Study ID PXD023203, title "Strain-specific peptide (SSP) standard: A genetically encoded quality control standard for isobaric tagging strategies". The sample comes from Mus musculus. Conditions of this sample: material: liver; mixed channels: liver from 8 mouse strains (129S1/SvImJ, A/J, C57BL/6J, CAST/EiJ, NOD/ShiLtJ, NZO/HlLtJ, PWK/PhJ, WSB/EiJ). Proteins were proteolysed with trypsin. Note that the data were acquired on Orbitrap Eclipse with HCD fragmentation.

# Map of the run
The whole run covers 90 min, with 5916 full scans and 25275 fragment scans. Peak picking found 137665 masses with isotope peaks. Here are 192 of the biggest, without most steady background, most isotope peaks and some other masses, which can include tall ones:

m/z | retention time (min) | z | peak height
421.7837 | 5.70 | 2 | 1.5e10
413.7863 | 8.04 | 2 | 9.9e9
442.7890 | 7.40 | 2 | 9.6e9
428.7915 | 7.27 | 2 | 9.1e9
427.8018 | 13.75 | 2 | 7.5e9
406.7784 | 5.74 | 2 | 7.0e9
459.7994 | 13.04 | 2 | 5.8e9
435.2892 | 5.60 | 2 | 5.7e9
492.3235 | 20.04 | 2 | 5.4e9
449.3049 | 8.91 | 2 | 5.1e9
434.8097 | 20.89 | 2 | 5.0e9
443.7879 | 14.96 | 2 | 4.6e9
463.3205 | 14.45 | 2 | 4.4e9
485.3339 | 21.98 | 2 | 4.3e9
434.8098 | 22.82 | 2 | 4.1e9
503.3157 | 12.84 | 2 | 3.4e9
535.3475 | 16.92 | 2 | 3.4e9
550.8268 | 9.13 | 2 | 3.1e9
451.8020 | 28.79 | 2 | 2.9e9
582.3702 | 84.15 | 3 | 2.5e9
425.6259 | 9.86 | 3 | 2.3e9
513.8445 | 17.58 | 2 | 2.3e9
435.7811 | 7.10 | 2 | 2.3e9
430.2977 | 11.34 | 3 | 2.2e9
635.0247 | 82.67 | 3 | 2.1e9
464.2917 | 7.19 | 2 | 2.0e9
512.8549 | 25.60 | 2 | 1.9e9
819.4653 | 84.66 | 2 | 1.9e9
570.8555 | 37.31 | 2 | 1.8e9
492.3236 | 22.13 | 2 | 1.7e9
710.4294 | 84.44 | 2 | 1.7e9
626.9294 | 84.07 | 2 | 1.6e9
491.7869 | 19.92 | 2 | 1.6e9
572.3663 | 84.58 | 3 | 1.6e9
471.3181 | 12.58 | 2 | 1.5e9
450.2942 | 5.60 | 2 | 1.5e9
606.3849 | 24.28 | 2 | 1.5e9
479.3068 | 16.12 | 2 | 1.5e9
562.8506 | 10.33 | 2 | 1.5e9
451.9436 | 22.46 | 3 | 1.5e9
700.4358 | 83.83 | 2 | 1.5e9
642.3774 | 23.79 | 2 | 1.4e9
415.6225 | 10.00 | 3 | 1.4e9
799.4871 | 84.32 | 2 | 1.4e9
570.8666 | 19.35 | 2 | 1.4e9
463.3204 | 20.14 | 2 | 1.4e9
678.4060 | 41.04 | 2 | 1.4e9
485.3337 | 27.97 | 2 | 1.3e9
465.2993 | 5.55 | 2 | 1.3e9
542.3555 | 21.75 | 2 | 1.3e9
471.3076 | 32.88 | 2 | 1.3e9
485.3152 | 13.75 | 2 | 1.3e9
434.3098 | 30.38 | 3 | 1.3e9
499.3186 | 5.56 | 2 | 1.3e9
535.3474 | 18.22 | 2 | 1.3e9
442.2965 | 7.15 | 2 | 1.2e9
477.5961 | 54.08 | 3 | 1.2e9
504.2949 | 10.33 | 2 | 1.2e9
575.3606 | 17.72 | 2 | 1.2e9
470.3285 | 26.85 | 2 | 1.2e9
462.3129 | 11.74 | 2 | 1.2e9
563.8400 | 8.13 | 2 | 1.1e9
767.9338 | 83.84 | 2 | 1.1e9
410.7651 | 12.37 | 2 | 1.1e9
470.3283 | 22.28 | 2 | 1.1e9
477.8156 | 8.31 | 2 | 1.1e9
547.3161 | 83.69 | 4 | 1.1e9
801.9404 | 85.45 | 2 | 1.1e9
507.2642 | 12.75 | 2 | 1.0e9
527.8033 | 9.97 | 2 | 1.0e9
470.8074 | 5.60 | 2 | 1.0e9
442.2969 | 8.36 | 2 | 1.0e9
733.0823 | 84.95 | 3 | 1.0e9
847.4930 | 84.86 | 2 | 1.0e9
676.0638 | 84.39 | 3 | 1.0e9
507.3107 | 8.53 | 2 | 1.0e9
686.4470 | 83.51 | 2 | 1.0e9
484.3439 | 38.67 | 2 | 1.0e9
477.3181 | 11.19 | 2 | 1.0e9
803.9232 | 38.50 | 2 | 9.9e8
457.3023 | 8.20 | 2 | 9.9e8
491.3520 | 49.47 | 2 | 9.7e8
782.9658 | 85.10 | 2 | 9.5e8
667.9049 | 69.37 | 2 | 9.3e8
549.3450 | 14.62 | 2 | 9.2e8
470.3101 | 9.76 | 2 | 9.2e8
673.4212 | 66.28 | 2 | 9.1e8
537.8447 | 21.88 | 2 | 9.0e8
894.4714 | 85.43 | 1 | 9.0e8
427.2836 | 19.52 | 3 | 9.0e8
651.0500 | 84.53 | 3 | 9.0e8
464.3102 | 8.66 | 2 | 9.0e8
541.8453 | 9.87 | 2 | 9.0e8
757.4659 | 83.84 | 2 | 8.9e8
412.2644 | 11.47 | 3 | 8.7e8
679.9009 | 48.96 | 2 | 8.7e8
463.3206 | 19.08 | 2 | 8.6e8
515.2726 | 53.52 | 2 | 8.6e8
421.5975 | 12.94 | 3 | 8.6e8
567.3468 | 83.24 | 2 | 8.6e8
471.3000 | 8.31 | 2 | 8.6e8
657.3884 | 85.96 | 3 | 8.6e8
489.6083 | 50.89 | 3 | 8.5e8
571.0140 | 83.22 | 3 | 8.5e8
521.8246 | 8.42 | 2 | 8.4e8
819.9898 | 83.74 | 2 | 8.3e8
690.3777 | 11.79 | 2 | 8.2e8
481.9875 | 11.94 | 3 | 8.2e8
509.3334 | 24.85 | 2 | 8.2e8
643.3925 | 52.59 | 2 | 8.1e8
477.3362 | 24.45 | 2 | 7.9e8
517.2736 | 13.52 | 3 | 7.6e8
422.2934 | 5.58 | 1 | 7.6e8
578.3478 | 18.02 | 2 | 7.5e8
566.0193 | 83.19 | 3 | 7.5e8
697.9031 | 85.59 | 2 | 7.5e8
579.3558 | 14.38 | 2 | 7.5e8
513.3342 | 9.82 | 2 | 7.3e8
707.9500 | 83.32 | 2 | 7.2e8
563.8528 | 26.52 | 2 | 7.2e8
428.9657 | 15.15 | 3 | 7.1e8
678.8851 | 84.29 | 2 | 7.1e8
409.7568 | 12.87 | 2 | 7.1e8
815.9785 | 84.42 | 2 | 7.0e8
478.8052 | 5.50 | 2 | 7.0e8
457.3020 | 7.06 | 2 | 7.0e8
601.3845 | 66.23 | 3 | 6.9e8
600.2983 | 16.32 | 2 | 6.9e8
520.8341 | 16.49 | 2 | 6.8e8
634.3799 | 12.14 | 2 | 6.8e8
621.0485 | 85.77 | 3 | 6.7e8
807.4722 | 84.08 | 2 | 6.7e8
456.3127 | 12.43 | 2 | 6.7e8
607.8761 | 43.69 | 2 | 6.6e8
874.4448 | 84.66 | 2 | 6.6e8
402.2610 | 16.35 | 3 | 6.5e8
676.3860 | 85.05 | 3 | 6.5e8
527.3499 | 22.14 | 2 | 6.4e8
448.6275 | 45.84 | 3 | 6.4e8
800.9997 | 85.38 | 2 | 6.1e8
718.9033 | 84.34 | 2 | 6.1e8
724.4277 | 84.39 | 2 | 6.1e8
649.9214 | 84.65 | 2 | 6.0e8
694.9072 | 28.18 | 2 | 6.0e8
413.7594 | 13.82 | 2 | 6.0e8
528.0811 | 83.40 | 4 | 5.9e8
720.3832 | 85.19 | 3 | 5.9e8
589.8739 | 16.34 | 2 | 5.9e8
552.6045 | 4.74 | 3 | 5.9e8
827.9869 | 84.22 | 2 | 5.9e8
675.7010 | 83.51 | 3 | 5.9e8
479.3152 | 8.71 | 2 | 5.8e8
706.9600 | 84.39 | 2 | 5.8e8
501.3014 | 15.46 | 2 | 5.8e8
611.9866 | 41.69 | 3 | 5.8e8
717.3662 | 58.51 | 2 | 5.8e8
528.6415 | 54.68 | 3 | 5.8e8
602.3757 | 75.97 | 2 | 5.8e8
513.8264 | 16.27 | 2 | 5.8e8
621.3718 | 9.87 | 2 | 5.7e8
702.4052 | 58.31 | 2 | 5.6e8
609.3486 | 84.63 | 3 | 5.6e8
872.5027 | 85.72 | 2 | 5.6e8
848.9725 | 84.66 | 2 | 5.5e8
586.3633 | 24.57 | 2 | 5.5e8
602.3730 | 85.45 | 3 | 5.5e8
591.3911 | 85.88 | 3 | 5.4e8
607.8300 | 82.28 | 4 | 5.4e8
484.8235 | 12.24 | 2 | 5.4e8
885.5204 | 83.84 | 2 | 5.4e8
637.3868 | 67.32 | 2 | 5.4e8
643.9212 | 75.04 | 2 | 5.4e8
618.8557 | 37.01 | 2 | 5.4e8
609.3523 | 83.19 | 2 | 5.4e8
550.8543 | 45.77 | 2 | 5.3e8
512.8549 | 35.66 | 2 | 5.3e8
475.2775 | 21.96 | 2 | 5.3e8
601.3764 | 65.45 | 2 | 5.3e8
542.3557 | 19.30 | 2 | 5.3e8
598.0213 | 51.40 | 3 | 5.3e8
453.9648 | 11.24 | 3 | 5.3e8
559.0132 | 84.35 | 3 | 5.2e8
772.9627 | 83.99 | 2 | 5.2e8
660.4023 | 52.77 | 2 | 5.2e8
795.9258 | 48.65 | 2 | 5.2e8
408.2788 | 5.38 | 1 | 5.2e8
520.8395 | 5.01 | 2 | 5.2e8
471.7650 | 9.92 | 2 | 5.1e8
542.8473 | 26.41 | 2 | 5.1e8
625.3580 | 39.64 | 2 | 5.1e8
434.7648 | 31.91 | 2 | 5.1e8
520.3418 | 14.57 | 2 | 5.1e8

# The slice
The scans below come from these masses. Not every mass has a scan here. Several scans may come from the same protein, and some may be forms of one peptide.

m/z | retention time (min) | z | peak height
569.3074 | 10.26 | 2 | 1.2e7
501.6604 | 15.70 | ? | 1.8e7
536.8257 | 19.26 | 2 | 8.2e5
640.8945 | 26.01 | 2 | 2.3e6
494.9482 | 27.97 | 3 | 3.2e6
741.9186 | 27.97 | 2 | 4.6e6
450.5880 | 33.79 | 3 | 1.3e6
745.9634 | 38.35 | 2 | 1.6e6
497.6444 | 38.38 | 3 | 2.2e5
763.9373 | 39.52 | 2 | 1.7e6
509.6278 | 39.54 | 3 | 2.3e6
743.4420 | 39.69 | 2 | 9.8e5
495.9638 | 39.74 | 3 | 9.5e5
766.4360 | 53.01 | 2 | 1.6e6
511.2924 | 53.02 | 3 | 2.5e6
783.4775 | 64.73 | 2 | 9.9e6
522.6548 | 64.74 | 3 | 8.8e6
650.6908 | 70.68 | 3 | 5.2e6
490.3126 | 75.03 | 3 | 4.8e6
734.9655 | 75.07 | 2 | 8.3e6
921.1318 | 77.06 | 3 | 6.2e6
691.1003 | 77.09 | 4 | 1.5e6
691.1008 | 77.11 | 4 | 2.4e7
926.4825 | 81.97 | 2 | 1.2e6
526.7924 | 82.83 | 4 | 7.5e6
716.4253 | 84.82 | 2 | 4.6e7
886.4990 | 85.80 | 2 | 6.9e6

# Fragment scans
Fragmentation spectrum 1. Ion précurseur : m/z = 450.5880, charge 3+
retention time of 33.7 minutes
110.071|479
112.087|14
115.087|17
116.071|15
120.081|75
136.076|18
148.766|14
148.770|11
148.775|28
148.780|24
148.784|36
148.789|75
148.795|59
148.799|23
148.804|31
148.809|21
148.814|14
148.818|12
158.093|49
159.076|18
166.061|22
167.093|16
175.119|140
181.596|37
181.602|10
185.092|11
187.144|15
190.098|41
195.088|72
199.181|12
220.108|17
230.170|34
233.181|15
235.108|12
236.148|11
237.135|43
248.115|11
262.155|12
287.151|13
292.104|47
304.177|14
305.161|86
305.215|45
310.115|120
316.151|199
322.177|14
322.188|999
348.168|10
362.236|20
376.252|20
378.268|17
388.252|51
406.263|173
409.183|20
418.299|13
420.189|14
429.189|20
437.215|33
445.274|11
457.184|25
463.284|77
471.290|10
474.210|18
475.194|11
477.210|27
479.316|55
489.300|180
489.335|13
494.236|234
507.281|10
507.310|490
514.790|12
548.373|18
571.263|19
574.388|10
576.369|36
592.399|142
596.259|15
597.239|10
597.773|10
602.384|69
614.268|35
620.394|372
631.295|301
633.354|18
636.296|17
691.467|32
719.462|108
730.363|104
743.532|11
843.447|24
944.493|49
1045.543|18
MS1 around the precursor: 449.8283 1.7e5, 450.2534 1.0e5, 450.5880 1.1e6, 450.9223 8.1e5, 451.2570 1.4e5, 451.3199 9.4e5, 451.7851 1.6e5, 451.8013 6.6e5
Peak labels: y2 (322.188), b2 (507.310), H immonium (110.071), b3 (620.394), y5 (631.295), y4 (494.236), y5(2+) (316.151), b2-18 (489.300), b1 (406.263), a3 (592.399), y1 (175.119), HGD internal (310.115), b4 (719.462), y6 (730.363), y2-17 (305.161), F immonium (120.081), HG internal (195.088), b3-18 (602.384), a2 (479.316), y8 (944.493), y1-17 (158.093), tag ion (305.215), VH internal (237.135), y5-17 (614.268), y3 (437.215), a4 (691.467), y4-17 (477.210), HGDF internal (457.184), y7 (843.447), VHGD internal (409.183), a1 (378.268), HG-28 internal (167.093), y3-17 (420.189), y2-18 (304.177), R-17 immonium (112.087), b7(2+) (514.790)
Sequences that fit:
- [TMTpro]-TTLVHGDFR [0.99]

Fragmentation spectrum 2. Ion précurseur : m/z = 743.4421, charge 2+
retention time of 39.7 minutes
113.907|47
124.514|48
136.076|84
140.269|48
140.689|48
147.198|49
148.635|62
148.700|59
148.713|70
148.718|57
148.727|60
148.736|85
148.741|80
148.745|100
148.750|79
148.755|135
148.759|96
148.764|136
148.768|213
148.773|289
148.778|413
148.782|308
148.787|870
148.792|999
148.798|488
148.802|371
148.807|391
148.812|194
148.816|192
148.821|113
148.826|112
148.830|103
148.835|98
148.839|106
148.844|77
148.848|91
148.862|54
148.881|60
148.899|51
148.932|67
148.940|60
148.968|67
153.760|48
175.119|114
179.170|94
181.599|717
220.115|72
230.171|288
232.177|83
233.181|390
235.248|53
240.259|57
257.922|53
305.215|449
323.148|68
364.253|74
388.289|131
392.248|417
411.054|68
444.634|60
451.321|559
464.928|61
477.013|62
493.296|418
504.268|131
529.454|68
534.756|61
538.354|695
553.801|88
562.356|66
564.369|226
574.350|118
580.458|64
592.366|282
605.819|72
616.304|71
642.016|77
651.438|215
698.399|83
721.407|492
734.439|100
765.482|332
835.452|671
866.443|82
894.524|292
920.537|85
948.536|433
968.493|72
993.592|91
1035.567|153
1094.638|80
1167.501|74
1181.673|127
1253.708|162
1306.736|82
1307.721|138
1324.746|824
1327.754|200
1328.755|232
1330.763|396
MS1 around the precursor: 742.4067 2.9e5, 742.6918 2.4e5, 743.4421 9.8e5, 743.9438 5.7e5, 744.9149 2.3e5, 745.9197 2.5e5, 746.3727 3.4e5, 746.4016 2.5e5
Peak labels: y2 (538.354), b5 (835.452), y1 (451.321), b4 (721.407), tag ion (305.215), b6 (948.536), b2 (493.296), b1 (392.248), y4 (765.482), y5 (894.524), b3 (592.366), a3 (564.369), y3 (651.438), b7 (1035.567), b3-18 (574.350), prec-18(2+) (734.439), y6 (993.592), a6 (920.537), y7 (1094.638), a1 (364.253)
Sequences that fit:
- [TMTpro]-STVENLSK[TMTpro] [0.99]

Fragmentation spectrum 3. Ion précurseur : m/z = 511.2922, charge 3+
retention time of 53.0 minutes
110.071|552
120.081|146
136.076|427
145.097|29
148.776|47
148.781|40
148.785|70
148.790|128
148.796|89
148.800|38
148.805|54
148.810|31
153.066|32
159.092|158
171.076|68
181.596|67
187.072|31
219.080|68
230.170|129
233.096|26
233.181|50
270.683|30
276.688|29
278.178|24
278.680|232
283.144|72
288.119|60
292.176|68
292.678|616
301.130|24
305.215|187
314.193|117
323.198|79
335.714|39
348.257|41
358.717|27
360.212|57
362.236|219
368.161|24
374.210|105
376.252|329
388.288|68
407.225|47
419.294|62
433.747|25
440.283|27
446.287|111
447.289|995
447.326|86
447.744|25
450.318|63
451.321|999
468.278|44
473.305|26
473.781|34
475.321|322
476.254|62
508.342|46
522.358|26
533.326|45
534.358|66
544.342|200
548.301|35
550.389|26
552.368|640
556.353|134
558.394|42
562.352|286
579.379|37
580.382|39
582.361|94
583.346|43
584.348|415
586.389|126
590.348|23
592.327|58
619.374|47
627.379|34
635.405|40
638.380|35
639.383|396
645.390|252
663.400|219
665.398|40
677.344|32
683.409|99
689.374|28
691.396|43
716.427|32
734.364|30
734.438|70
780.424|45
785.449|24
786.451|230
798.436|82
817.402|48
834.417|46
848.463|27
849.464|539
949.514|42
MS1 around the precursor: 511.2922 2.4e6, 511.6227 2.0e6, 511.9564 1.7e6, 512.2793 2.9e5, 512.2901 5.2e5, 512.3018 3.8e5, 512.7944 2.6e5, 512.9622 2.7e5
Peak labels: y1 (451.321), y2 (552.368), b6 (849.464), b2 (475.321), b3 (562.352), b4-18 (645.390), b1 (362.236), b4 (663.400), b3-18 (544.342), tag ion (305.215), y3 (683.409), a2 (447.326), y4 (798.436), b5 (734.438), a3 (534.358), TAD internal (288.119), y4-18 (780.424), a4 (635.405), y3-18 (665.398), b5-18 (716.427), y2(2+) (276.688)
Sequences that fit:
- [TMTpro]-GLSTADMTK[TMTpro] [0.99]
Likely interfering peptide: [TMTpro]-AAHYFGMK[TMTpro] [z=3] - b2 (447.289), y2 (582.361), b3 (584.348), y3 (639.383), y4 (786.451), y5 (949.514)

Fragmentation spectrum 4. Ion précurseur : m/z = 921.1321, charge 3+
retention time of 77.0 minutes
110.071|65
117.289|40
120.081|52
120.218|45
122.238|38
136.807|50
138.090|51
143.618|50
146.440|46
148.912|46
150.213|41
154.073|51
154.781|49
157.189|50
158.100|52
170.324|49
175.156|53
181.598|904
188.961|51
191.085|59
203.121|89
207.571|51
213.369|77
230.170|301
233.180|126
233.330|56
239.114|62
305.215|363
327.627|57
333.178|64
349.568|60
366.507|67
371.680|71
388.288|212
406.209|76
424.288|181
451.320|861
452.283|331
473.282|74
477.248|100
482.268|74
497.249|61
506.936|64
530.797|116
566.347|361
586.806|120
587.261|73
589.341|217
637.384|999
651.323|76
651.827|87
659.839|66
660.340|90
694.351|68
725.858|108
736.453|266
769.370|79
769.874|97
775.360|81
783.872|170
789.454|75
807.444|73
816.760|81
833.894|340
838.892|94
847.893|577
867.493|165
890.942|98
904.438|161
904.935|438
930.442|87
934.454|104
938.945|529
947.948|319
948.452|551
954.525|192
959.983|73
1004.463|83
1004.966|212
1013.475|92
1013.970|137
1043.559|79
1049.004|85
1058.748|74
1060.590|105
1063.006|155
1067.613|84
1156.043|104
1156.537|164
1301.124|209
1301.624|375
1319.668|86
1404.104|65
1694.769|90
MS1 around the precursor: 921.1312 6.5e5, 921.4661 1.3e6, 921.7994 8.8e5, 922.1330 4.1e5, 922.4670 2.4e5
Peak labels: y3 (637.384), y1 (451.320), b11(2+) (847.893), b13(2+) iso1 (948.452), b13-18(2+) (938.945), tag ion (305.215), y2 (566.347), b1 (452.283), b13(2+) (947.948), y4 (736.453), b2 (589.341), b14-17(2+) (1004.966), y6 (954.525), a1 (424.288), y5 (867.493), b17(2+) iso1 (1156.537), b12(2+) (904.438), b15(2+) (1063.006), b14(2+) iso1 (1013.970), b7-17(2+) (586.806), b6(2+) (530.797), b6 (1060.590), b17(2+) (1156.043), b11-18(2+) (838.892), b14(2+) (1013.475), b8(2+) iso1 (660.340), b11 (1694.769), b8-17(2+) iso1 (651.827), y7 (1067.613), b14-18(2+) (1004.463), b6-17 (1043.559), b8-17(2+) (651.323), b4 (789.454), b5(2+) (473.282), b8(2+) (659.839), H immonium (110.071), HT internal (239.114), F immonium (120.081)
Sequences that fit:
- [TMTpro]-FHTVRDEEC[Carbamidomethyl]SELSMVADK[TMTpro] [0.99]

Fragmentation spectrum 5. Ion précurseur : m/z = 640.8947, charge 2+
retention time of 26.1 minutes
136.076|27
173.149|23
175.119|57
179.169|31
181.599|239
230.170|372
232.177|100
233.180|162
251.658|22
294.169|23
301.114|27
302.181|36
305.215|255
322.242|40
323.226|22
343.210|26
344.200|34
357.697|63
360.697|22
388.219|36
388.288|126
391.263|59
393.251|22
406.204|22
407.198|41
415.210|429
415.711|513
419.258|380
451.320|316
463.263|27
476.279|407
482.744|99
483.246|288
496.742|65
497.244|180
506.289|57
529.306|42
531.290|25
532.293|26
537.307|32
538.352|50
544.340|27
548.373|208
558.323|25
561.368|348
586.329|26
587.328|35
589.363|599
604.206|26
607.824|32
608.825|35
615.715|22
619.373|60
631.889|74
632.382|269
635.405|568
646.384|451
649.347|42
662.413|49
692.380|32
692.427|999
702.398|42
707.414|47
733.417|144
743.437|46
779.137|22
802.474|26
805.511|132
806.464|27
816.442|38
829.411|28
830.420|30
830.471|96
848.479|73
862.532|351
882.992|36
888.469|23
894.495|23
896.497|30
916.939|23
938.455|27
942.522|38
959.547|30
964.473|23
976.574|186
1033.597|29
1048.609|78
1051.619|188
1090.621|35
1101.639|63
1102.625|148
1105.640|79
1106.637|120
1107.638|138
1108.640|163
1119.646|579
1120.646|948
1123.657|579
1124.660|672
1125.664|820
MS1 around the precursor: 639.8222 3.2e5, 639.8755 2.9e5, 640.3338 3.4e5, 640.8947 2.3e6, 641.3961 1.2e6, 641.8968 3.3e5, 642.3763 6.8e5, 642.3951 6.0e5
Peak labels: y4 (692.427), b3 (589.363), y3 (635.405), b4 (646.384), b2 (476.279), b1 (419.258), y6 (862.532), a3 (561.368), y1 (451.320), prec-17(2+) (632.382), tag ion (305.215), y5 (805.511), b6 (830.471), prec-18(2+) (631.889), a1 (391.263), y2 (538.352), b5 (743.437), a6 (802.474)
Sequences that fit:
- [TMTpro]-NGLGPSK[TMTpro] [0.99]

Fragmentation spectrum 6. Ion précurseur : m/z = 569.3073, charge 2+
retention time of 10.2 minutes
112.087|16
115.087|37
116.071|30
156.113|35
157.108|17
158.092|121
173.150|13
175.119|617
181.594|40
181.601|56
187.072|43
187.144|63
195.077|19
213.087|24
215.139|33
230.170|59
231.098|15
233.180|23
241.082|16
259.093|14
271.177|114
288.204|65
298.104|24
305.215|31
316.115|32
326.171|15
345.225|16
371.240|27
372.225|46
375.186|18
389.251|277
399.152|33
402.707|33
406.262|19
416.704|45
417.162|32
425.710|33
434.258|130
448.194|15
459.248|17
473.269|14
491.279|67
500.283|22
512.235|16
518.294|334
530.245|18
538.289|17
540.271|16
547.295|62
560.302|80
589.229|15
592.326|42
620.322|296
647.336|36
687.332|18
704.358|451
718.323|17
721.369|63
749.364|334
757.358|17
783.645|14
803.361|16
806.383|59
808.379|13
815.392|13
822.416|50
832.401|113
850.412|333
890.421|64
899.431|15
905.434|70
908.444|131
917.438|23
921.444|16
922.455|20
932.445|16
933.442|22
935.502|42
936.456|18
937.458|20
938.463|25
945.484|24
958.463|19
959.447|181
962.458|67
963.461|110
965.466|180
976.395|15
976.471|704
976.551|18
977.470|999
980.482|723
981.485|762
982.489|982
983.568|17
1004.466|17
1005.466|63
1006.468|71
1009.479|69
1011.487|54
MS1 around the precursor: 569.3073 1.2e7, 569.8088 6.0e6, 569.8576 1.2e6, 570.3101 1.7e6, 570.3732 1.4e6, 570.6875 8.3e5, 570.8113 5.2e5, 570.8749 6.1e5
Peak labels: y1 (175.119), y6 (704.358), b4 (749.364), y4 (518.294), b5 (850.412), b3 (620.322), y3 (389.251), b1 (434.258), y1-17 (158.092), y2-17 (271.177), b5-18 (832.401), prec-18(2+) (560.302), b2 (491.279), y2 (288.204), a4 (721.369), a5 (822.416), y3-17 (372.225), a3 (592.326), y5 (647.336), GEE internal (316.115), GEET internal (417.162), tag ion (305.215), y3-18 (371.240), b6-18 (945.484), GEE-18 internal (298.104), y4-18 (500.283), a1 (406.262), y6-17 (687.332), y1-18 (157.108), R-17 immonium (112.087), b2-18 (473.269)
Sequences that fit:
- [TMTpro]-EGEETLR [0.99]

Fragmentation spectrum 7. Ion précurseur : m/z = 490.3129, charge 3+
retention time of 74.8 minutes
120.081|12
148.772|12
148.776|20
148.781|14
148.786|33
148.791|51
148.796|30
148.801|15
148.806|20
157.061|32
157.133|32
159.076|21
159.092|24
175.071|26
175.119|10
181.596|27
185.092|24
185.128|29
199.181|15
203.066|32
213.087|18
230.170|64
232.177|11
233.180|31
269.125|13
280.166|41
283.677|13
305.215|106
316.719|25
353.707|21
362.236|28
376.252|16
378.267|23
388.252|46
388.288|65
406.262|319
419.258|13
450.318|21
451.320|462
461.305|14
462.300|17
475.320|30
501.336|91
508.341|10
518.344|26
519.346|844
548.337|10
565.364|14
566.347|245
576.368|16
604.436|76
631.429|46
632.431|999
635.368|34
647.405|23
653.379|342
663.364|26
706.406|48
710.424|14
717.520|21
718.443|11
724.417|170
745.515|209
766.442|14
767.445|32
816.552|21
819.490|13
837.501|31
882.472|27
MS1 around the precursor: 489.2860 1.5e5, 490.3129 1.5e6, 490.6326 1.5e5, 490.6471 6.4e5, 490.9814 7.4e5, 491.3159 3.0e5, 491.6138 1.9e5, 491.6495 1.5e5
Peak labels: b3 (632.431), b2 (519.346), y1 (451.320), y3 (653.379), b1 (406.262), y2 (566.347), b4 (745.515), y4 (724.417), tag ion (305.215), b2-18 (501.336), a3 (604.436), y4-18 (706.406), y3-18 (635.368), SD internal (203.066), LA-28 internal (157.133), y5 (837.501), LA internal (185.128), SD-28 internal (175.071), a1 (378.267), b5 (816.552), AS internal (159.076), a4 (717.520), y4-18(2+) (353.707), y5(2+) (419.258), y2(2+) (283.677), y5-18 (819.490), y2-18 (548.337)
Sequences that fit:
- [TMTpro]-TIILASDK[TMTpro] [0.99]

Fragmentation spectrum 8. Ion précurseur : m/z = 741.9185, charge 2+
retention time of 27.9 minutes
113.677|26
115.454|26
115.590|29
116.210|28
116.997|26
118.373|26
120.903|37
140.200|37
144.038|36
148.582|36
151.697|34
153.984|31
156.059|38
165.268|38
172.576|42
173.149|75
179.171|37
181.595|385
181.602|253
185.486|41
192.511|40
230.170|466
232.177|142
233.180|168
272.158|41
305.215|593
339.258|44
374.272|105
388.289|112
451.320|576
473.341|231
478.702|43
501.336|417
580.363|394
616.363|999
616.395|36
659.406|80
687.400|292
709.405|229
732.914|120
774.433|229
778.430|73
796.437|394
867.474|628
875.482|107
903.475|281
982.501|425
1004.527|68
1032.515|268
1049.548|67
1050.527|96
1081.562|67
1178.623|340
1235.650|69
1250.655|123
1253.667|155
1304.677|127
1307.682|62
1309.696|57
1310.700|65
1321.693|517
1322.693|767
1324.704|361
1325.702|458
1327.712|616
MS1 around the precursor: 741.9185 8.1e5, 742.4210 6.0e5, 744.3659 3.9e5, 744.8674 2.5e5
Peak labels: b3 (616.363), y5 (867.474), tag ion (305.215), y1 (451.320), y6 (982.501), b2 (501.336), y4 (796.437), y2 (580.363), b4 (687.400), b6 (903.475), b7 (1032.515), a2 (473.341), b5 (774.433), y3 (709.405), prec-18(2+) (732.914), a6 (875.482), a1 (374.272), a4 (659.406), y4-18 (778.430), a7 (1004.527), y7 (1081.562)
Sequences that fit:
- [TMTpro]-PVDASEEK[TMTpro] [0.99]

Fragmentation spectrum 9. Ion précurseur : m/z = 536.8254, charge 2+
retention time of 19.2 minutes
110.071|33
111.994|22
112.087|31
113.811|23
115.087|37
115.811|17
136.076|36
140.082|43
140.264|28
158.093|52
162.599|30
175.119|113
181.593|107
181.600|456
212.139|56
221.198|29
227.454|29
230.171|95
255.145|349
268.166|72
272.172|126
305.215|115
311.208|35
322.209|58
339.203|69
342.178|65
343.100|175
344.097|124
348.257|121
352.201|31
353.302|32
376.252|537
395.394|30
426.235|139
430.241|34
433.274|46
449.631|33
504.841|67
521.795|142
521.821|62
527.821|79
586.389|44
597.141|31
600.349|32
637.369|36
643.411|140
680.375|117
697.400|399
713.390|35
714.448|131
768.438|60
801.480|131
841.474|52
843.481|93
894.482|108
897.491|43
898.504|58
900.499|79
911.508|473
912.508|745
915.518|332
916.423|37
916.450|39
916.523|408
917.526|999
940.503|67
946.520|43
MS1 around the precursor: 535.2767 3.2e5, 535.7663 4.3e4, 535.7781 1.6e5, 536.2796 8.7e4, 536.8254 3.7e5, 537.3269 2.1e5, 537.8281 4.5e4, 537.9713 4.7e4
Peak labels: b1 (376.252), y7 (697.400), y2-17 (255.145), b4 (643.411), PLGAS internal (426.235), b6 (801.480), b5 (714.448), y2 (272.172), a1 (348.257), y7-17 (680.375), tag ion (305.215), y1 (175.119), prec-18(2+) (527.821), PLG internal (268.166), PLGA internal (339.203), y3-17 (342.178), y1-17 (158.093), b3 (586.389), y4 (430.241), y6 (600.349), R-17 immonium (112.087)
Sequences that fit:
- [TMTpro]-APLGASPR [0.95]

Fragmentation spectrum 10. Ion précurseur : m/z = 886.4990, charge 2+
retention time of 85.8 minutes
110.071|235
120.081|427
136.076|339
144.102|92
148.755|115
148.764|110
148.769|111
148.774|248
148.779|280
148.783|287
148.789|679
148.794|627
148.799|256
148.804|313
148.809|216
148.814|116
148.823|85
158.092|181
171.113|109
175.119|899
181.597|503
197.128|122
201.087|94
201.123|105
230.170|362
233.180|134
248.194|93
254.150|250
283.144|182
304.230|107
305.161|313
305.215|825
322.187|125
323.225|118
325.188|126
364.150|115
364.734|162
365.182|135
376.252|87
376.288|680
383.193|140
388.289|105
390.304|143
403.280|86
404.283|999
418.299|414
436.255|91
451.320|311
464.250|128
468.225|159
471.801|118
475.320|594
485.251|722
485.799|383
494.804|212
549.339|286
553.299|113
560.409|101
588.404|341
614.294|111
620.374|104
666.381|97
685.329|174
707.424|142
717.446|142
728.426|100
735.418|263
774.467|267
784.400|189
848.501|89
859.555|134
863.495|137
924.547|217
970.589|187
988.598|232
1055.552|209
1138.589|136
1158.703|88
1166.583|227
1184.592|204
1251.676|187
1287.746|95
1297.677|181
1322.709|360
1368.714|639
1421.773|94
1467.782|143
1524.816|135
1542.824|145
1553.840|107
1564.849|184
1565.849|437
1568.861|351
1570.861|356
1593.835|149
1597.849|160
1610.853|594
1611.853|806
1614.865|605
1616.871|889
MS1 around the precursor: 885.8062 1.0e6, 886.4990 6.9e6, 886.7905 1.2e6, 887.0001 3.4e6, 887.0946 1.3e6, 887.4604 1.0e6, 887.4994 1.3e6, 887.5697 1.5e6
Peak labels: b1 (404.283), y1 (175.119), tag ion (305.215), y3 (485.251), a1 (376.288), y12 (1368.714), b2 (475.320), F immonium (120.081), b3 (588.404), Y immonium (136.076), y2-17 (305.161), b5 (774.467), b7 (988.598), y10-18 (1166.583), y9 (1055.552), y10 (1184.592), y6 (784.400), b7-18 (970.589), y1-17 (158.092), y11 (1297.677), y5 (685.329), y3-17 (468.225), b4 (717.446), y2 (322.187), AEY internal (364.150), y4 (614.294), a3 (560.409), b10 (1287.746), b9 (1158.703)
Sequences that fit:
- [TMTpro]-VALT[Formyl]GLTVAEYFR [0.90]

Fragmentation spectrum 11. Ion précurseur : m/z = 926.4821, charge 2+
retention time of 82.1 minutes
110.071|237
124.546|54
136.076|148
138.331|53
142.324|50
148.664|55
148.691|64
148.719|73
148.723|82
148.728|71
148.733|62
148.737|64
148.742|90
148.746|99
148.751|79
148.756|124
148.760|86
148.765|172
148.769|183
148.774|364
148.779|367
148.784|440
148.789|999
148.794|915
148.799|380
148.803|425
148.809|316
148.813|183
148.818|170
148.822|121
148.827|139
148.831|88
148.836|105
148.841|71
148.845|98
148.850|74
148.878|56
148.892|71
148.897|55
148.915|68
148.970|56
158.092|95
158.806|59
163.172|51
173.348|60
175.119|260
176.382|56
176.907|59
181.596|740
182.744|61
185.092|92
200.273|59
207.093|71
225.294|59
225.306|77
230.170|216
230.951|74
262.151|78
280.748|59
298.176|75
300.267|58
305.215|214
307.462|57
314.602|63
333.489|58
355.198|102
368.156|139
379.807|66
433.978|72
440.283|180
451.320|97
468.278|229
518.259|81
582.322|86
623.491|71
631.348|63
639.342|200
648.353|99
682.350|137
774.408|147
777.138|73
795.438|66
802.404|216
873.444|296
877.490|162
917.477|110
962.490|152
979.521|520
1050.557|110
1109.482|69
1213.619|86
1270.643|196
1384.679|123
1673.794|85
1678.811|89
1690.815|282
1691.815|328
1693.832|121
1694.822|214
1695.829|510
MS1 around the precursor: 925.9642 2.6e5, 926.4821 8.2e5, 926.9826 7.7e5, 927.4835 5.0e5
Peak labels: y9 (979.521), b5 (873.444), y1 (175.119), b1 (468.278), b4 (802.404), tag ion (305.215), b3 (639.342), y12 (1270.643), a1 (440.283), y9-17 (962.490), Y immonium (136.076), a4 (774.408), y6 (682.350), y13 (1384.679), prec-18(2+) (917.477), y10 (1050.557), PSIG internal (355.198), y1-17 (158.092), b2 (582.322), y11 (1213.619), PSIGY internal (518.259), y2 (262.151), PSI internal (298.176), y7 (795.438), PSIGYL internal (631.348)
Sequences that fit:
- [TMTpro]-YNGYAPSIGYLSSR [0.99]

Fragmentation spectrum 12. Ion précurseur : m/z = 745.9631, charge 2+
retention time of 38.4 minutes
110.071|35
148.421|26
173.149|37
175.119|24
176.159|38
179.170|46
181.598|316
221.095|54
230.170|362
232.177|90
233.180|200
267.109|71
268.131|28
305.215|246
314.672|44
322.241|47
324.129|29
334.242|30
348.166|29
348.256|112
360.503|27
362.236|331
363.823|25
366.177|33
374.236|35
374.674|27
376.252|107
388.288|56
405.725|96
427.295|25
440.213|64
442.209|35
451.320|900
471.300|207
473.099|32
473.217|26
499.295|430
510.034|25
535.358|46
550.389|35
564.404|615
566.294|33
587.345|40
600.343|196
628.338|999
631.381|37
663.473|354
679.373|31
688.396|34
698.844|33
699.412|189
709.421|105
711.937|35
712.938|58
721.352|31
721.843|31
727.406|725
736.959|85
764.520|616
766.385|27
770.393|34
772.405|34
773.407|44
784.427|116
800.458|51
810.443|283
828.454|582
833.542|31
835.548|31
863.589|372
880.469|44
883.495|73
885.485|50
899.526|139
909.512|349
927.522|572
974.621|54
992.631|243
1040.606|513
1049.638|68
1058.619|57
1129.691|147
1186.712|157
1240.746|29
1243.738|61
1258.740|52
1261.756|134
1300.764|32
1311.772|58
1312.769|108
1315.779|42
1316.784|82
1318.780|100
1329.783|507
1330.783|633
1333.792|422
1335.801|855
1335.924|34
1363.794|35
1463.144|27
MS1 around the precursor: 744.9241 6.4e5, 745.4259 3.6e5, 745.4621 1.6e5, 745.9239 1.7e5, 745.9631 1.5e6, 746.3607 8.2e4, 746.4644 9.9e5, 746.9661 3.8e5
Peak labels: b3 (628.338), y1 (451.320), b4 (727.406), y4 (764.520), y2 (564.404), b5 (828.454), b6 (927.522), b7 (1040.606), b2 (499.295), y5 (863.589), y3 (663.473), b6-18 (909.512), b1 (362.236), b5-18 (810.443), tag ion (305.215), y6 (992.631), a2 (471.300), a3 (600.343), a4 (699.412), y7 (1129.691), a6 (899.526), b5-18(2+) (405.725), prec-18(2+) (736.959), HE internal (267.109), y6-18 (974.621), a5 (800.458), H immonium (110.071), HEV internal (366.177), a1 (334.242), HEV-18 internal (348.166)
Sequences that fit:
- [TMTpro]-GHEVTVLK[TMTpro] [0.99]

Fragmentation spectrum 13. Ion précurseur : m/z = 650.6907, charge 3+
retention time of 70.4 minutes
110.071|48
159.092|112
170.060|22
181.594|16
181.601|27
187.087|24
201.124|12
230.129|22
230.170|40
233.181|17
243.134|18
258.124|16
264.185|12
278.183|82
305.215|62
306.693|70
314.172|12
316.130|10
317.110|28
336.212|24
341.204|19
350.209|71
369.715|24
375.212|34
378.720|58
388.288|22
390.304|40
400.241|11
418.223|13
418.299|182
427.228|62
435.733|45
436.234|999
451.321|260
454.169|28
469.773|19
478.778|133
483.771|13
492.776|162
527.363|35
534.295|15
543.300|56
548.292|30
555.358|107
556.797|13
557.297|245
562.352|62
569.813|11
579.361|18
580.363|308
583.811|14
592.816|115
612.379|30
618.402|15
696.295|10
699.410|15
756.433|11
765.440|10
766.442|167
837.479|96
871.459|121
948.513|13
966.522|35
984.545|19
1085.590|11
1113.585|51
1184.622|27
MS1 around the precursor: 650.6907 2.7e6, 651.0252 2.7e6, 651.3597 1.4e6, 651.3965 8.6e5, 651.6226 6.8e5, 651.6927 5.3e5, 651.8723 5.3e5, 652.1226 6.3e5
Peak labels: b6(2+) (436.234), y2 (580.363), y1 (451.321), b8(2+) (557.297), b1 (418.299), y3 (766.442), b7(2+) (492.776), b6 (871.459), b9(2+) (592.816), W immonium (159.092), b2 (555.358), y4 (837.479), b2(2+) (278.183), b4(2+) (350.209), b3(2+) (306.693), tag ion (305.215), y2-18 (562.352), b6-18(2+) (427.228), b5(2+) (378.720), b8 (1113.585), H immonium (110.071), a1 (390.304), a2 (527.363), y5 (966.522), y3-17(2+) (375.212), b3 (612.379), b8-18(2+) (548.292), GSGD internal (317.110), b9 (1184.622), b5-18(2+) (369.715), AW-28 internal (230.129), b4-18(2+) (341.204), b7 (984.545), LE internal (243.134), AW internal (258.124), b4 (699.410), b9-18(2+) (583.811), y5-18 (948.513), LEA internal (314.172), b5 (756.433), a8 (1085.590), WE internal (316.130)
Sequences that fit:
- [TMTpro]-LHGSGDLEAWEK[TMTpro] [0.99]

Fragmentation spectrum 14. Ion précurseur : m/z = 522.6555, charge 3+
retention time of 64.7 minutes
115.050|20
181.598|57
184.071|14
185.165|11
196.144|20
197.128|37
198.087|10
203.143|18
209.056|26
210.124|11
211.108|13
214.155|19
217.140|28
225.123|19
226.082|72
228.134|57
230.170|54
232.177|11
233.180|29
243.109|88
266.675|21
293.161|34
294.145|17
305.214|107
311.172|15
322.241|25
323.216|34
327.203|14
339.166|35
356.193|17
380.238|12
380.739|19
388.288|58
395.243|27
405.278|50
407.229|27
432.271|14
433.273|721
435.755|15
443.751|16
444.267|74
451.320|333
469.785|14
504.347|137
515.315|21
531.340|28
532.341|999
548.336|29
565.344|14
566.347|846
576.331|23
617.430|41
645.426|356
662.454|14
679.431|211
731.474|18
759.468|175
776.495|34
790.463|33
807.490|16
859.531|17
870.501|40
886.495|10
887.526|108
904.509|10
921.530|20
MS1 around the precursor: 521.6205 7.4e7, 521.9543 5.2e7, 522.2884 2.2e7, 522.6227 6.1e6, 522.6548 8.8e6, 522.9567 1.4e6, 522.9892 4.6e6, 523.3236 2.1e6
Peak labels: b2 (532.341), y2 (566.347), b1 (433.273), b3 (645.426), y1 (451.320), y3 (679.431), b4 (759.468), a2 (504.347), b5 (887.526), tag ion (305.214), NQ internal (243.109), LN internal (228.134), a1 (405.278), a3 (617.430), b5-17 (870.501), y4-17 (790.463), y2-18 (548.336), y4-18(2+) (395.243), b2-17 (515.315), y5 (921.530), a4 (731.474), LNQ internal (356.193), a5 (859.531), y4 (807.490), VLN internal (327.203), y5-17 (904.509)
Sequences that fit:
- [TMTpro]-QVLNQIDK[TMTpro] [0.99]

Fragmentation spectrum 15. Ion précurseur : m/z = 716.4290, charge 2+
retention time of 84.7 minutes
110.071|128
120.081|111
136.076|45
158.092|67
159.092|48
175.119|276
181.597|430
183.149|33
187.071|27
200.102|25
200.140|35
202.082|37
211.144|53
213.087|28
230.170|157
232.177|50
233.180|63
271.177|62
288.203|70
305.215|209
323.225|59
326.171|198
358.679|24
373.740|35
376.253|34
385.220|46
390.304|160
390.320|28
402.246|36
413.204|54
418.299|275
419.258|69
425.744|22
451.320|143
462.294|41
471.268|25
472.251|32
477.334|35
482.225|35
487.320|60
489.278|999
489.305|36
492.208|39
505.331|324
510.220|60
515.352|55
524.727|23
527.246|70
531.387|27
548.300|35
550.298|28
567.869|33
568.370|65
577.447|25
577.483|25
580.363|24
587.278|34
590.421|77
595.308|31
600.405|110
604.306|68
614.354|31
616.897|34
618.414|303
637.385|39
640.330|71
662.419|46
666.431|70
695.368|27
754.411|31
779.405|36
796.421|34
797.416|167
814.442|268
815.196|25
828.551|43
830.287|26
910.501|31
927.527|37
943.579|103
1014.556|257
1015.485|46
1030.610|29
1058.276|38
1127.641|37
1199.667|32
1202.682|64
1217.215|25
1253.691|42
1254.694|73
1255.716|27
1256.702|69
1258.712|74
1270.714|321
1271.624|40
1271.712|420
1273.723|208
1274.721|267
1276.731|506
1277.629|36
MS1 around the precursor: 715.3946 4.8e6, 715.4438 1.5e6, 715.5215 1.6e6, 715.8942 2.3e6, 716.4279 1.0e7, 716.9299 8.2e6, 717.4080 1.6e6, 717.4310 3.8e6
Peak labels: y4 (489.278), b2 (505.331), b3 (618.414), y1 (175.119), b1 (418.299), y7 (814.442), y9 (1014.556), tag ion (305.215), PLD internal (326.171), y7-17 (797.416), a1 (390.304), b3-18 (600.405), b6 (943.579), a3 (590.421), PLDSNL internal (640.330), y2 (288.203), PLDSN internal (527.246), y5 (604.306), y1-17 (158.092), y2-17 (271.177), b2-18 (487.320), PLDS internal (413.204), IP internal (211.144), y3-17 (385.220), b5 (828.551), y8 (927.527), SN internal (202.082), y3 (402.246), a2 (477.334), y5-17 (587.278), IP-28 internal (183.149), y4-17 (472.251), y8-17 (910.501), b7 (1030.610), y4-18 (471.268)
Sequences that fit:
- [TMTpro]-ISIPLDSNLR [0.99]

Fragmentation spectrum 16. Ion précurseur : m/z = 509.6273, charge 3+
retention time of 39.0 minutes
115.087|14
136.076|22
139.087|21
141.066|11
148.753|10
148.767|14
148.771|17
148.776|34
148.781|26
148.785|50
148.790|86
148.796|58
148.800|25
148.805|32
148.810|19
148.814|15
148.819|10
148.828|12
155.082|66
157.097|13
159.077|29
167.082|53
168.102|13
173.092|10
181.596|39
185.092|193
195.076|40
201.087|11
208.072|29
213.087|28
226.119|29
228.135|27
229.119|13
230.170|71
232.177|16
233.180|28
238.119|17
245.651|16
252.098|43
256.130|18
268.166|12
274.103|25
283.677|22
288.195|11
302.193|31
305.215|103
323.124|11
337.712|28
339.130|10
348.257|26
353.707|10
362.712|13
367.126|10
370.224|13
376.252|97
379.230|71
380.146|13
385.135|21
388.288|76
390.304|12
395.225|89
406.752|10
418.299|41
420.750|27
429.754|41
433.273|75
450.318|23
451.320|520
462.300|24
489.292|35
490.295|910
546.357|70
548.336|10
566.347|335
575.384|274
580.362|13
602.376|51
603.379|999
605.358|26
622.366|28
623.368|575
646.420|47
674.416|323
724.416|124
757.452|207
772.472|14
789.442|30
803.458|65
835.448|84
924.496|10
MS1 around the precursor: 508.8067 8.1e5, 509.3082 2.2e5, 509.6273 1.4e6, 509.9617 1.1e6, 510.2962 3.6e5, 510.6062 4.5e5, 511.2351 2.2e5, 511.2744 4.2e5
Peak labels: b4 (603.379), b3 (490.295), y3 (623.368), y1 (451.320), y2 (566.347), b5 (674.416), a4 (575.384), y4 (724.416), tag ion (305.215), b1 (376.252), y5-18 (835.448), b2 (433.273), b6 (803.458), a5 (646.420), TG internal (159.077), GGL internal (228.135), a1 (348.257), y3-18 (605.358), TGD internal (274.103), a3 (462.300), y2(2+) (283.677), y4(2+) (362.712), AT[Formyl] internal (201.087), TG-18 internal (141.066), y2-18 (548.336), AT[Formyl]-28 internal (173.092), y4-18(2+) (353.707), y6 (924.496)
Sequences that fit:
- [TMTpro]-AGGLAT[Formyl]TGDK[TMTpro] [0.90]

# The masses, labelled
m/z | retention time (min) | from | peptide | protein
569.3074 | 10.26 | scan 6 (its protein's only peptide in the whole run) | [TMTpro]-EGEETLR | Kynu (rests on one peptide)
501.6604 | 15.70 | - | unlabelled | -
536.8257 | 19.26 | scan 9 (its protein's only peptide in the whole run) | [TMTpro]-APLGASPR | Pmvk (rests on one peptide)
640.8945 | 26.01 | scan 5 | [TMTpro]-NGLGPSK[TMTpro] | Fn1
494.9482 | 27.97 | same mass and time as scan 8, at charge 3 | [TMTpro]-PVDASEEK[TMTpro] | Tars1
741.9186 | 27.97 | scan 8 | [TMTpro]-PVDASEEK[TMTpro] | Tars1
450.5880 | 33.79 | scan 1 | [TMTpro]-TTLVHGDFR | Acad10
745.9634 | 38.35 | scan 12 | [TMTpro]-GHEVTVLK[TMTpro] | Ugt2a3
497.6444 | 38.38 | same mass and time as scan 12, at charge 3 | [TMTpro]-GHEVTVLK[TMTpro] | Ugt2a3
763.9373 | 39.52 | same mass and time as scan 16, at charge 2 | [TMTpro]-AGGLAT[Formyl]TGDK[TMTpro] | Fbp1
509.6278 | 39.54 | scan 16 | [TMTpro]-AGGLAT[Formyl]TGDK[TMTpro] | Fbp1
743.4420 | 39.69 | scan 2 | [TMTpro]-STVENLSK[TMTpro] | Gk
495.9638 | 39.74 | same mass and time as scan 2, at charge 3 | [TMTpro]-STVENLSK[TMTpro] | Gk
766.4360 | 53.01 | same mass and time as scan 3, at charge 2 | [TMTpro]-GLSTADMTK[TMTpro] | Lap3
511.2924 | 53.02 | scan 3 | [TMTpro]-GLSTADMTK[TMTpro] | Lap3
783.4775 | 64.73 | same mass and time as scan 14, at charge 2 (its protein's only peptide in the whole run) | [TMTpro]-QVLNQIDK[TMTpro] | Ahsg (rests on one peptide)
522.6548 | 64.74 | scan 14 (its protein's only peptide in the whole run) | [TMTpro]-QVLNQIDK[TMTpro] | Ahsg (rests on one peptide)
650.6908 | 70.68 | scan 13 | [TMTpro]-LHGSGDLEAWEK[TMTpro] | Lap3
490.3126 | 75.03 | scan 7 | [TMTpro]-TIILASDK[TMTpro] | Mup11 (or a close relative)
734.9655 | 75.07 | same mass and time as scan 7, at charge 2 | [TMTpro]-TIILASDK[TMTpro] | Mup11 (or a close relative)
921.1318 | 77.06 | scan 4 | [TMTpro]-FHTVRDEEC[Carbamidomethyl]SELSMVADK[TMTpro] | Mup11 (or a close relative)
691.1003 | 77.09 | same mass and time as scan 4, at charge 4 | [TMTpro]-FHTVRDEEC[Carbamidomethyl]SELSMVADK[TMTpro] | Mup11 (or a close relative)
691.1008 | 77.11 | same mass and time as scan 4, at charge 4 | [TMTpro]-FHTVRDEEC[Carbamidomethyl]SELSMVADK[TMTpro] | Mup11 (or a close relative)
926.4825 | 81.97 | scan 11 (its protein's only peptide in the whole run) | [TMTpro]-YNGYAPSIGYLSSR | Tat (rests on one peptide)
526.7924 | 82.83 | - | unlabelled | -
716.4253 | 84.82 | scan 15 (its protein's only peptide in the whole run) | [TMTpro]-ISIPLDSNLR | Slc22a27 (or a close relative) (rests on one peptide)
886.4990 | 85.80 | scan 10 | [TMTpro]-VALT[Formyl]GLTVAEYFR | Atp5f1b

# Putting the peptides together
- Scans 3 and 13: 2 peptides of Cytosol aminopeptidase (Lap3, Q9CPY7). These scans cover residues 26-34 and 177-188 of its 519 residues.
- Scans 4 and 7: 2 peptides of Major urinary protein 11 (Mup11, P04938). These scans cover residues 40-47 and 75-92 of its 181 residues. Each could also come from a close relative.